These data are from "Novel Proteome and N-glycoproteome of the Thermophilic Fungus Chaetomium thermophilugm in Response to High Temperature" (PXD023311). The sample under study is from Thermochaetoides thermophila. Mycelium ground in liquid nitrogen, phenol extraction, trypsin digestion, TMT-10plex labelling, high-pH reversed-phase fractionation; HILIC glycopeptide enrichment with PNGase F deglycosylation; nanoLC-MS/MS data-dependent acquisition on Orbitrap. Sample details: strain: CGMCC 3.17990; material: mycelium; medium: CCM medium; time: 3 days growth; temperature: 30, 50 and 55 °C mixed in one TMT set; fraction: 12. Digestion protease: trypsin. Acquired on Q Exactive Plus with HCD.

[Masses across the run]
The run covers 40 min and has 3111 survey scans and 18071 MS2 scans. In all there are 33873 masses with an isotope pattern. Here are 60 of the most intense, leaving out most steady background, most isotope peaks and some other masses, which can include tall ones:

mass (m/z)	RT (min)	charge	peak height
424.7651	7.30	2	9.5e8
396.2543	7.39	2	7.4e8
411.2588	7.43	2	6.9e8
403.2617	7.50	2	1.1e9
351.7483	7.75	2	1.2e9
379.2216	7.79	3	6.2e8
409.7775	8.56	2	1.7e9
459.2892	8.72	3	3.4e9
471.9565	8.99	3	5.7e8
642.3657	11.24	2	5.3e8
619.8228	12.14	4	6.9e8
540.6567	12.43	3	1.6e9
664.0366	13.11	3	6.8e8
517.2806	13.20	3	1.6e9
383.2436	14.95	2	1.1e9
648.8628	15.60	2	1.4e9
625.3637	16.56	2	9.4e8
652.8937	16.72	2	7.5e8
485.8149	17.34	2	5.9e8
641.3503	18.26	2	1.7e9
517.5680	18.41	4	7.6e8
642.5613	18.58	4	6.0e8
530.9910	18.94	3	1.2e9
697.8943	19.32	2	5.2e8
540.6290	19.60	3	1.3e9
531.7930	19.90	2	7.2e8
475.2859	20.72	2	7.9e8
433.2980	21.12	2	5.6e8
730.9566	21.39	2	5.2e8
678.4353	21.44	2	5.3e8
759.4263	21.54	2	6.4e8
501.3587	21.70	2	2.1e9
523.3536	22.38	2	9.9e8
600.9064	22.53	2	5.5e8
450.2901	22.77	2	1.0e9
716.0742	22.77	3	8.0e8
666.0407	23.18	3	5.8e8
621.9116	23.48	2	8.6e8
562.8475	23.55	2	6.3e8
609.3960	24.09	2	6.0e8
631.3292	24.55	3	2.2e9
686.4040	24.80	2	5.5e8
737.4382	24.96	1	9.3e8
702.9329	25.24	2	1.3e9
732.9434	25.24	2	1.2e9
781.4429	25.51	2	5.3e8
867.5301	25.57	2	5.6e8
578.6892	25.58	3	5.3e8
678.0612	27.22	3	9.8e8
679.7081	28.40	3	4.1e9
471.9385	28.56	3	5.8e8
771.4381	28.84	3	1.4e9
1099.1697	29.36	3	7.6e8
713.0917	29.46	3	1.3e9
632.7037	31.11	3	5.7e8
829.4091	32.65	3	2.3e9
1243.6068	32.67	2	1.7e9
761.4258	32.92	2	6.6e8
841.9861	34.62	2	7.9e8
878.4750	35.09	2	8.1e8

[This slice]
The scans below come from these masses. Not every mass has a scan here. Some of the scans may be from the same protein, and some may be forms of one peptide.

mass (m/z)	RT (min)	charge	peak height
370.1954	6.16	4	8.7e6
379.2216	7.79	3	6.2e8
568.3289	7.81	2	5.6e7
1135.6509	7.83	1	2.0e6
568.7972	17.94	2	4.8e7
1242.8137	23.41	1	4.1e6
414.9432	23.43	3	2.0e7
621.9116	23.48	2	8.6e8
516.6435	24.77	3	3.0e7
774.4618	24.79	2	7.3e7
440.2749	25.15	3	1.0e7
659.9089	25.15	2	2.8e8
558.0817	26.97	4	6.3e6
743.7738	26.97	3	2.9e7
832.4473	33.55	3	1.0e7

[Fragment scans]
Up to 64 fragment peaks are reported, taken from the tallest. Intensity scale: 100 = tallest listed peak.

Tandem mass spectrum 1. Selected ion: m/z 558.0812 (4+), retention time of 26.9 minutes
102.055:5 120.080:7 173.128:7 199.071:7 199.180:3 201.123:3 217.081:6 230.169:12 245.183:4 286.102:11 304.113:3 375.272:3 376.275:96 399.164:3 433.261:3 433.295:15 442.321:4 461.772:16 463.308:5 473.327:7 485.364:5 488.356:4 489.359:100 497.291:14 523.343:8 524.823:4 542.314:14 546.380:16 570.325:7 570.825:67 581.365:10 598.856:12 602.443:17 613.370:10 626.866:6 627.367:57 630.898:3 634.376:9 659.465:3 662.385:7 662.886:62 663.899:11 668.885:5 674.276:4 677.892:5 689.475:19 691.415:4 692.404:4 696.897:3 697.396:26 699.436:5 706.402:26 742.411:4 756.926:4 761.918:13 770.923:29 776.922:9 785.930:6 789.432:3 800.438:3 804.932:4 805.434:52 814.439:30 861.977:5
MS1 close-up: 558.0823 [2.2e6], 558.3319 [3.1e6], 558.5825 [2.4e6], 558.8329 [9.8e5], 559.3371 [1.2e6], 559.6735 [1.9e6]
Fragment matches:
102.055: imm(E)
120.080: imm(F)
173.128: int. SL-28
199.071: int. SE-18
201.123: int. SL
217.081: int. SE
230.169: cleaved tag
245.183: y2(2+)
286.102: int. SES-18
304.113: int. SES
376.275: y1
461.772: b3(2+)
489.359: y2
497.291: b4(2+)
570.825: b5(2+)
602.443: y3
627.367: b6(2+)
662.886: b7(2+)
689.475: y4
697.396: b8-18(2+)
706.402: b8(2+)
761.918: b9-18(2+)
770.923: b9(2+)
805.434: b10-18(2+)
814.439: b10(2+)
861.977: b11-18(2+)
Interpretation: (+229.16)-K(+229.16)YD(+57.02)AFIASESLIK(+229.16), 0.75
Source protein: Ribosomal protein (CTHT_0023560, G0S4Z9, Chaetomium thermophilum), if the peptide is right

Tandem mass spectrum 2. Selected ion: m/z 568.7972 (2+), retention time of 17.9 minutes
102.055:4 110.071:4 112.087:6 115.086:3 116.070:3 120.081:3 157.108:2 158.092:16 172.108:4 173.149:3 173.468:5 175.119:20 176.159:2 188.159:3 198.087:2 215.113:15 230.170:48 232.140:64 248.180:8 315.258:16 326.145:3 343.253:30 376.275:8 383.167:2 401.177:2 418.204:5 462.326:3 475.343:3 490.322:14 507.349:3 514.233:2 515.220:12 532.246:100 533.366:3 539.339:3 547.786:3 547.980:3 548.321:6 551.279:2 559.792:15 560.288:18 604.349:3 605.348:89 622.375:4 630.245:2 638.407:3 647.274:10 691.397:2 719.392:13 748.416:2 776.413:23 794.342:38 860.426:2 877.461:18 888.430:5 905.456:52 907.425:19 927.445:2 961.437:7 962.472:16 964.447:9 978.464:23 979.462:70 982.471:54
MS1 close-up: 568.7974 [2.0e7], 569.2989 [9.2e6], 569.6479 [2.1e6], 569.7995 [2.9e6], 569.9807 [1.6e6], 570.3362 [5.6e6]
Fragment matches:
102.055: imm(E)
112.087: imm(R-17)
120.081: imm(F)
157.108: y1-18
158.092: y1-17
175.119: y1
215.113: y2-17
230.170: cleaved tag
232.140: y2
315.258: a1
343.253: b1
401.177: y4-17
418.204: y4
462.326: a2
490.322: b2
514.233: y5-18
515.220: y5-17
532.246: y5
559.792: prec-18(2+)
560.288: prec-17(2+)
605.348: b3
630.245: y6-17
647.274: y6
691.397: a4
719.392: b4
748.416: a5
776.413: b5
794.342: y7
877.461: a6
888.430: b6-17
905.456: b6
962.472: b7
Interpretation: (+229.16)-LFDNGEGR, 0.99
Source protein: DUF2433 domain-containing protein (CTHT_0043510, G0S8V0, Chaetomium thermophilum)

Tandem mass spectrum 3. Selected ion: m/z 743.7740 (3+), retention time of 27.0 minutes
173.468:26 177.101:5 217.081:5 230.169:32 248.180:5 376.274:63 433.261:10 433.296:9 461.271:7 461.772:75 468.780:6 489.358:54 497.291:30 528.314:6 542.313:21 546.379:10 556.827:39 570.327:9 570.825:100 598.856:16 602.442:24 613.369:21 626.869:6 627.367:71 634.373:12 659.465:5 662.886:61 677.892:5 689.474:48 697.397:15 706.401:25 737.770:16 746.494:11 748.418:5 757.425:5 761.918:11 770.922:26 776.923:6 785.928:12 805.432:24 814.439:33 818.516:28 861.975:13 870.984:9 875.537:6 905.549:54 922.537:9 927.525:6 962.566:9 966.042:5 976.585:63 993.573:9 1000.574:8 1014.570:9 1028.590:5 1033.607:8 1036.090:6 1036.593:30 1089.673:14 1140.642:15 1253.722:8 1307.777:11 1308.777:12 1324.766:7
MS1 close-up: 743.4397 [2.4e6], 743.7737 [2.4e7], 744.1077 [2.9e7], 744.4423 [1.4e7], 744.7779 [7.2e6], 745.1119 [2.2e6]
Fragment matches:
217.081: int. SE
230.169: cleaved tag
376.274: y1
461.772: b3(2+)
489.358: y2
497.291: b4(2+)
570.825: b5(2+)
602.442: y3
627.367: b6(2+)
662.886: b7(2+)
689.474: y4
697.397: b8-18(2+)
706.401: b8(2+)
737.770: prec-18(3+)
761.918: b9-18(2+)
770.922: b9(2+)
805.432: b10-18(2+)
814.439: b10(2+)
818.516: y5
861.975: b11-18(2+)
870.984: b11(2+)
905.549: y6
922.537: b3
927.525: b12(2+)
976.585: y7
993.573: b4
1089.673: y8
1140.642: b5
1253.722: b6
1307.777: y10
1308.777: y10 13C
1324.766: b7
Interpretation: (+229.16)-K(+229.16)YD(+57.02)AFIASESLIK(+229.16), 0.75
Source protein: Ribosomal protein (CTHT_0023560, G0S4Z9, Chaetomium thermophilum), if the peptide is right

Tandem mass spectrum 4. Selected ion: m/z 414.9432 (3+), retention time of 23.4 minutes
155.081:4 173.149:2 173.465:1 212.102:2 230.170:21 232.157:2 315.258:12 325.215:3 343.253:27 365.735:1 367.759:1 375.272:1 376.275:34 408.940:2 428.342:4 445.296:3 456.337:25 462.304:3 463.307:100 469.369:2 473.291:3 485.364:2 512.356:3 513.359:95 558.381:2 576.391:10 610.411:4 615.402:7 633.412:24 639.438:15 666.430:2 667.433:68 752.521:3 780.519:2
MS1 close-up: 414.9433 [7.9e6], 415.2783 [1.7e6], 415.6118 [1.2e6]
Fragment matches:
155.081: int. GP
212.102: int. GPG
230.170: cleaved tag
232.157: y2(2+)
315.258: a1
343.253: b1
365.735: y5(2+)
376.275: y1
408.940: prec-18(3+)
428.342: a2
445.296: y2-18
456.337: b2
463.307: y2
485.364: a3
513.359: b3
558.381: y3-18
576.391: y3
610.411: b4
615.402: y4-18
633.412: y4
639.438: a5
667.433: b5
752.521: a6
780.519: b6
Interpretation: (+229.16)-LLGPGLSK(+229.16), 0.99
Source protein: Ribosomal protein (CTHT_0023560, G0S4Z9, Chaetomium thermophilum)

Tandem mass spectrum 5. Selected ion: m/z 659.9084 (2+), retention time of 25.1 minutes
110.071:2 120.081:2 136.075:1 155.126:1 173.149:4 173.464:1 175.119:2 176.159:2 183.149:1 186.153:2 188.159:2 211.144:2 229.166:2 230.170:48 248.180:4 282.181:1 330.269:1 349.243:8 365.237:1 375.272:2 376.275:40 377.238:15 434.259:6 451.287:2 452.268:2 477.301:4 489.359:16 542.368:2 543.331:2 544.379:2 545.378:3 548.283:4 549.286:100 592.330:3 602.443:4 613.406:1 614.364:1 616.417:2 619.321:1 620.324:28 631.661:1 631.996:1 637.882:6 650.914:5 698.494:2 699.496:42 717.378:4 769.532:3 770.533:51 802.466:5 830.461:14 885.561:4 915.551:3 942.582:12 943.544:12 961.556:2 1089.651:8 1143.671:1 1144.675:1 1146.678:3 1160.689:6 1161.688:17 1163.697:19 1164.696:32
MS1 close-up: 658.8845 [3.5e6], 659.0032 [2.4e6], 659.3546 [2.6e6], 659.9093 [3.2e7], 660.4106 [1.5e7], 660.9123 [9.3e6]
Fragment matches:
120.081: imm(F)
183.149: int. PL-28
211.144: int. PL
230.170: cleaved tag
282.181: int. APL
349.243: a1
376.275: y1
377.238: b1
434.259: b2
489.359: y2
549.286: b3
592.330: a4
602.443: y3
620.324: b4
699.496: y4
717.378: b5
770.533: y5
802.466: a6
830.461: b6
885.561: y6
915.551: a7
942.582: y7
943.544: b7
Interpretation: (+229.16)-FGDAPLIK(+229.16), 0.99
Source protein: UTP--glucose-1-phosphate uridylyltransferase (CTHT_0053750, G0SBJ0, Chaetomium thermophilum)

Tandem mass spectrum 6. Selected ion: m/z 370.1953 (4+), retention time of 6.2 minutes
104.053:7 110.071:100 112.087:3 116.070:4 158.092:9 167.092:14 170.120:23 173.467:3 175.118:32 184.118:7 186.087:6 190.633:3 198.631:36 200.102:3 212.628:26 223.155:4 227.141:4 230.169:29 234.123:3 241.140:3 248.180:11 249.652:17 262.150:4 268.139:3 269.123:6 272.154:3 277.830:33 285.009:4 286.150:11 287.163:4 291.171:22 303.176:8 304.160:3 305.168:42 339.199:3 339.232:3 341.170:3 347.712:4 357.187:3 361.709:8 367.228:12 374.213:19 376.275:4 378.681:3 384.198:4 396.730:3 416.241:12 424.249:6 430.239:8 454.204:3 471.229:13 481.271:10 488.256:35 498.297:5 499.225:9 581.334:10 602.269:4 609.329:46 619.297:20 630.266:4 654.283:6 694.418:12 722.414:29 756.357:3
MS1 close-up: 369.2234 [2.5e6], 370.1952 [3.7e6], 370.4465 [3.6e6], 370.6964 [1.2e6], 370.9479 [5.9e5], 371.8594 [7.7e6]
Fragment matches:
104.053: imm(M)
110.071: imm(H)
112.087: imm(R-17)
158.092: y1-17
175.118: y1
186.087: int. GQ
200.102: int. AQ
212.628: b1(2+)
230.169: cleaved tag
241.140: b2(2+)
286.150: y2-17
287.163: b5(3+)
303.176: y2
305.168: b3(2+)
357.187: y3-17
361.709: b4(2+)
374.213: y3
378.681: y6(2+)
424.249: b1
430.239: b5(2+)
471.229: y4-17
481.271: b2
488.256: y4
581.334: a3
602.269: y5-17
609.329: b3
619.297: y5
694.418: a4
722.414: b4
756.357: y6
Interpretation: (+229.16)-H(+57.02)GQLHMNAQR, 0.70
Source protein: UTP--glucose-1-phosphate uridylyltransferase (CTHT_0053750, G0SBJ0, Chaetomium thermophilum), if the peptide is right

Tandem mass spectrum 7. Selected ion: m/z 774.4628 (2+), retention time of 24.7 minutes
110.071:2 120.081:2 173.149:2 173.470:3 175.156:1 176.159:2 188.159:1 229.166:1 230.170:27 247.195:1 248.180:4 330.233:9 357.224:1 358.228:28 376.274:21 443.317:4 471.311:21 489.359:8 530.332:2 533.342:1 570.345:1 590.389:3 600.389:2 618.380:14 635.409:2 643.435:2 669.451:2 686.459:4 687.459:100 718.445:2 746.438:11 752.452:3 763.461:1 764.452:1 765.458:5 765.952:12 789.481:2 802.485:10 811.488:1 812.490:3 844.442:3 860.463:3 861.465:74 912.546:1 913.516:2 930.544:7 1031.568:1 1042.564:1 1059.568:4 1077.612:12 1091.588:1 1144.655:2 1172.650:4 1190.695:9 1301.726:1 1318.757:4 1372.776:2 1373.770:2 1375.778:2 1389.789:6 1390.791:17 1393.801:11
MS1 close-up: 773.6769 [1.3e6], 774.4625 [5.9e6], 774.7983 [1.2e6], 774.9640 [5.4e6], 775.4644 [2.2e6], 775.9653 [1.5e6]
Fragment matches:
120.081: imm(F)
230.170: cleaved tag
330.233: a1
358.228: b1
376.274: y1
443.317: a2
471.311: b2
489.359: y2
590.389: a3
618.380: b3
669.451: y4-18
687.459: y4
718.445: a4
746.438: b4
765.458: prec-18(2+)
765.952: prec-17(2+)
802.485: y5
844.442: b5-17
861.465: b5
913.516: y6-17
930.544: y6
1031.568: a7
1059.568: b7
1077.612: y7
1144.655: a8
1172.650: b8
1190.695: y8
Interpretation: (+229.16)-QLFQDPTLK(+229.16), 0.99
Source protein: isopentenyl-diphosphate Delta-isomerase (CTHT_0033420, G0S5S2, Chaetomium thermophilum)

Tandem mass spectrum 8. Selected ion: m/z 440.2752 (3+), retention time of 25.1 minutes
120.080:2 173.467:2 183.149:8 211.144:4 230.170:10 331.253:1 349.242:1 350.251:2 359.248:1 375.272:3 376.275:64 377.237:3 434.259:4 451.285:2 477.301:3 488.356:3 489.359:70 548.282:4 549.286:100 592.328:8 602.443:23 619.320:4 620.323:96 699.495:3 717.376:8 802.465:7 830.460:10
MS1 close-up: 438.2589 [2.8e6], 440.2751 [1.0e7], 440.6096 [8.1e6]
Same neutral mass as scan 5, at another charge and at about the same time. The peaks in common include scan 5's b3, b4, b5, b6, y1, y2, y3 and y4.
Fragment matches:
120.080: imm(F)
183.149: int. PL-28
211.144: int. PL
230.170: cleaved tag
349.242: a1
350.251: y4(2+)
359.248: y1-17
376.275: y1
377.237: b1
434.259: b2
489.359: y2
549.286: b3
592.328: a4
602.443: y3
620.323: b4
699.495: y4
717.376: b5
802.465: a6
830.460: b6
Interpretation: (+229.16)-FGDAPLIK(+229.16), 0.99
Source protein: UTP--glucose-1-phosphate uridylyltransferase (CTHT_0053750, G0SBJ0, Chaetomium thermophilum)

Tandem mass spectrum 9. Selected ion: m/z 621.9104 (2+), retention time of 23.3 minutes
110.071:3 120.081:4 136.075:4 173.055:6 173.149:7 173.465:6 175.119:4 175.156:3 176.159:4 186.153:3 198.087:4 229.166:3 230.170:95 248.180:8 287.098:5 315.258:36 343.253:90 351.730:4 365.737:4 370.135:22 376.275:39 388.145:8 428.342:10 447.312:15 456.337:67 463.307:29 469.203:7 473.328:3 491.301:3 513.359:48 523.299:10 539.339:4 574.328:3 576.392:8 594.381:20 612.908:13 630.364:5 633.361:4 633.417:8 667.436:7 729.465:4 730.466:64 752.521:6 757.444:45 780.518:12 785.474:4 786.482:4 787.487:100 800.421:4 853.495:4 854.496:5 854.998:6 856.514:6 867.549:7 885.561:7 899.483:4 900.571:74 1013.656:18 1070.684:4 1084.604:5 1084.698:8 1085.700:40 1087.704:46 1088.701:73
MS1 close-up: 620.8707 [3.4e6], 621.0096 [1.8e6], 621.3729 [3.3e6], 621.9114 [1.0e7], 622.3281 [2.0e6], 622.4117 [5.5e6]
The same neutral mass as scan 4, in a different charge state and at about the same time. Shared peaks include scan 4's b3, b5, b6, y1, y2, y3, y4 and y5(2+).
Fragment matches:
230.170: cleaved tag
315.258: a1
343.253: b1
365.737: y5(2+)
376.275: y1
428.342: a2
456.337: b2
463.307: y2
513.359: b3
576.392: y3
612.908: prec-18(2+)
633.417: y4
667.436: b5
730.466: y5
752.521: a6
780.518: b6
787.487: y6
867.549: b7
900.571: y7
Interpretation: (+229.16)-LLGPGLSK(+229.16), 0.99
Source protein: Ribosomal protein (CTHT_0023560, G0S4Z9, Chaetomium thermophilum)

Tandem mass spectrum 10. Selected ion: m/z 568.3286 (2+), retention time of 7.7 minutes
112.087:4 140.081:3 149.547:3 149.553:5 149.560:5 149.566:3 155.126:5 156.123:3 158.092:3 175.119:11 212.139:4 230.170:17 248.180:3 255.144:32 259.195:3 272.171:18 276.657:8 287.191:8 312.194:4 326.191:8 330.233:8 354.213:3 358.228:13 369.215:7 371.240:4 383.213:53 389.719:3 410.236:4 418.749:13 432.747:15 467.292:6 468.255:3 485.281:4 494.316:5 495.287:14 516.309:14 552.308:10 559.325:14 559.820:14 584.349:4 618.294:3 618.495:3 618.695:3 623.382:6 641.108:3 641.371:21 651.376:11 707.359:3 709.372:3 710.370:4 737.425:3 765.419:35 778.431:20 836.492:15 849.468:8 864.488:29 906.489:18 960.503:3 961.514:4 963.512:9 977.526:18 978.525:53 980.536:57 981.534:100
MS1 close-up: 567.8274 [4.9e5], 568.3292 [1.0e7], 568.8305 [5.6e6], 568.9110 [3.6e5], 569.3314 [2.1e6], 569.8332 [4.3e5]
Fragment matches:
112.087: imm(R-17)
158.092: y1-17
175.119: y1
230.170: cleaved tag
255.144: y2-17
259.195: a1
272.171: y2
276.657: b4(2+)
287.191: b1
326.191: b5(2+)
330.233: a2
354.213: y3-17
358.228: b2
371.240: y3
383.213: b6(2+)
389.719: y7(2+)
410.236: int. VNVP
432.747: b7(2+)
467.292: a3
468.255: y4-17
485.281: y4
495.287: b3
552.308: b4
559.325: prec-18(2+)
559.820: prec-17(2+)
584.349: y5
623.382: a5
641.371: y6
651.376: b5
737.425: a6
765.419: b6
778.431: y7
836.492: a7
849.468: y8
864.488: b7
Interpretation: (+229.16)-GAHGVNVPR, 0.99
Source protein: UTP--glucose-1-phosphate uridylyltransferase (CTHT_0053750, G0SBJ0, Chaetomium thermophilum)

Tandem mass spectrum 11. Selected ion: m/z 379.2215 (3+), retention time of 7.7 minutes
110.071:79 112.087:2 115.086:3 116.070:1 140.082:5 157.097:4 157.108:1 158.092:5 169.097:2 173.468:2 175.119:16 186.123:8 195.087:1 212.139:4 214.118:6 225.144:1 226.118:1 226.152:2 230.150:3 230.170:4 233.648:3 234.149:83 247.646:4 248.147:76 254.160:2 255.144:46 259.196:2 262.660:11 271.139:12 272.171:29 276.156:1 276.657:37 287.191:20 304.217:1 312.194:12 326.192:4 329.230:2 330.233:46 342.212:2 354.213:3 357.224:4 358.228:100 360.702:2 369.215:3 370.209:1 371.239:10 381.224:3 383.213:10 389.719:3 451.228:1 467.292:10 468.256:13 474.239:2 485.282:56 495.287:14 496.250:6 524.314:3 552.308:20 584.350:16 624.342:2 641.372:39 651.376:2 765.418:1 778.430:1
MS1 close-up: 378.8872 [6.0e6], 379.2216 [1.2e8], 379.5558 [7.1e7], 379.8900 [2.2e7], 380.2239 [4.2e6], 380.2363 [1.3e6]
The same neutral mass as scan 10, in a different charge state and at about the same time. The peaks in common include scan 10's y1, y2, y3, y4, y5, y6, y7 and y7(2+).
Fragment matches:
110.071: imm(H)
112.087: imm(R-17)
157.097: int. GV
157.108: y1-18
158.092: y1-17
175.119: y1
186.123: y3(2+)
195.087: int. HG
214.118: int. VN
230.170: cleaved tag
248.147: b3(2+)
254.160: y2-18
255.144: y2-17
259.196: a1
271.139: int. GVN
272.171: y2
276.657: b4(2+)
287.191: b1
326.192: b5(2+)
330.233: a2
354.213: y3-17
358.228: b2
370.209: int. GVNV
371.239: y3
383.213: b6(2+)
389.719: y7(2+)
467.292: a3
468.256: y4-17
485.282: y4
495.287: b3
524.314: a4
552.308: b4
584.350: y5
624.342: y6-17
641.372: y6
651.376: b5
765.418: b6
778.430: y7
Interpretation: (+229.16)-GAHGVNVPR, 0.99
Source protein: UTP--glucose-1-phosphate uridylyltransferase (CTHT_0053750, G0SBJ0, Chaetomium thermophilum)

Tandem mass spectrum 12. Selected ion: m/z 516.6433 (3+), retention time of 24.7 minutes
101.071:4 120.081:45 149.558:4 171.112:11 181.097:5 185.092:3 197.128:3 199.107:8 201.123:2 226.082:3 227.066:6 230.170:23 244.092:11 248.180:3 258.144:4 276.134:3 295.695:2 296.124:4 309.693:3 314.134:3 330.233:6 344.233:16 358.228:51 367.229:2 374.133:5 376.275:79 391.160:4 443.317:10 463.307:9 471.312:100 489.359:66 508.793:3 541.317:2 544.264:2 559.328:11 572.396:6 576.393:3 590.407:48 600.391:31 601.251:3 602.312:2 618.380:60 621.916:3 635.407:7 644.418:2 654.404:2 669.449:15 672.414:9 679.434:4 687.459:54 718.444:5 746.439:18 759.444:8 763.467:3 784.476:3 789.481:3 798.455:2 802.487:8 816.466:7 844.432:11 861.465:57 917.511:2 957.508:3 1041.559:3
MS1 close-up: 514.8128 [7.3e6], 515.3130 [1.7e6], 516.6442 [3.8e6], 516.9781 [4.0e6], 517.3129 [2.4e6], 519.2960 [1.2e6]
The same neutral mass as scan 7, in a different charge state and at about the same time. Recurring here: scan 7's b2, b3, b4, b5, y1, y2, y4 and y5.
Fragment matches:
101.071: imm(Q)
120.081: imm(F)
171.112: int. PT-28
181.097: int. PT-18
199.107: int. PT
230.170: cleaved tag
244.092: int. QD
276.134: int. FQ
296.124: int. DPT-18
314.134: int. DPT
330.233: a1
344.233: y4(2+)
358.228: b1
376.275: y1
391.160: int. FQD
443.317: a2
471.312: b2
489.359: y2
572.396: y3-18
590.407: y3
618.380: b3
669.449: y4-18
687.459: y4
718.444: a4
746.439: b4
784.476: y5-18
802.487: y5
844.432: b5-17
861.465: b5
1041.559: b7-18
Interpretation: (+229.16)-QLFQDPTLK(+229.16), 0.99
Source protein: isopentenyl-diphosphate Delta-isomerase (CTHT_0033420, G0S5S2, Chaetomium thermophilum)

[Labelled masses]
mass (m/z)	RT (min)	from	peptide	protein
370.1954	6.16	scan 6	(+229.16)-H(+57.02)GQLHMNAQR (uncertain)	UTP--glucose-1-phosphate uridylyltransferase (G0SBJ0), if the peptide is right
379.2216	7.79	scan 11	(+229.16)-GAHGVNVPR	UTP--glucose-1-phosphate uridylyltransferase (G0SBJ0)
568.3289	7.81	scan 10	(+229.16)-GAHGVNVPR	UTP--glucose-1-phosphate uridylyltransferase (G0SBJ0)
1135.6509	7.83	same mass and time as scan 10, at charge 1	(+229.16)-GAHGVNVPR	UTP--glucose-1-phosphate uridylyltransferase (G0SBJ0)
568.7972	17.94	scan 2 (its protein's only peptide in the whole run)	(+229.16)-LFDNGEGR	DUF2433 domain-containing protein (G0S8V0) (rests on one peptide)
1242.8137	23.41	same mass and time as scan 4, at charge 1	(+229.16)-LLGPGLSK(+229.16)	Ribosomal protein (G0S4Z9)
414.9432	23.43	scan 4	(+229.16)-LLGPGLSK(+229.16)	Ribosomal protein (G0S4Z9)
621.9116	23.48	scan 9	(+229.16)-LLGPGLSK(+229.16)	Ribosomal protein (G0S4Z9)
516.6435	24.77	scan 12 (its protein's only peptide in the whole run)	(+229.16)-QLFQDPTLK(+229.16)	isopentenyl-diphosphate Delta-isomerase (G0S5S2) (rests on one peptide)
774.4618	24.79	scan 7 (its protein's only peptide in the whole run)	(+229.16)-QLFQDPTLK(+229.16)	isopentenyl-diphosphate Delta-isomerase (G0S5S2) (rests on one peptide)
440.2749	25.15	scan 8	(+229.16)-FGDAPLIK(+229.16)	UTP--glucose-1-phosphate uridylyltransferase (G0SBJ0)
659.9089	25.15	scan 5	(+229.16)-FGDAPLIK(+229.16)	UTP--glucose-1-phosphate uridylyltransferase (G0SBJ0)
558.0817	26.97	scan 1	(+229.16)-K(+229.16)YD(+57.02)AFIASESLIK(+229.16) (uncertain)	Ribosomal protein (G0S4Z9), if the peptide is right
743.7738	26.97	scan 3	(+229.16)-K(+229.16)YD(+57.02)AFIASESLIK(+229.16) (uncertain)	Ribosomal protein (G0S4Z9), if the peptide is right
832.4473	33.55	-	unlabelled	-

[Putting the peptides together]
- Scans 5, 8, 10 and 11: 2 peptides of UTP--glucose-1-phosphate uridylyltransferase (CTHT_0053750, G0SBJ0, Chaetomium thermophilum). These scans cover residues 476-484 and 518-525 of its 602 residues. Scan 6 may belong here too.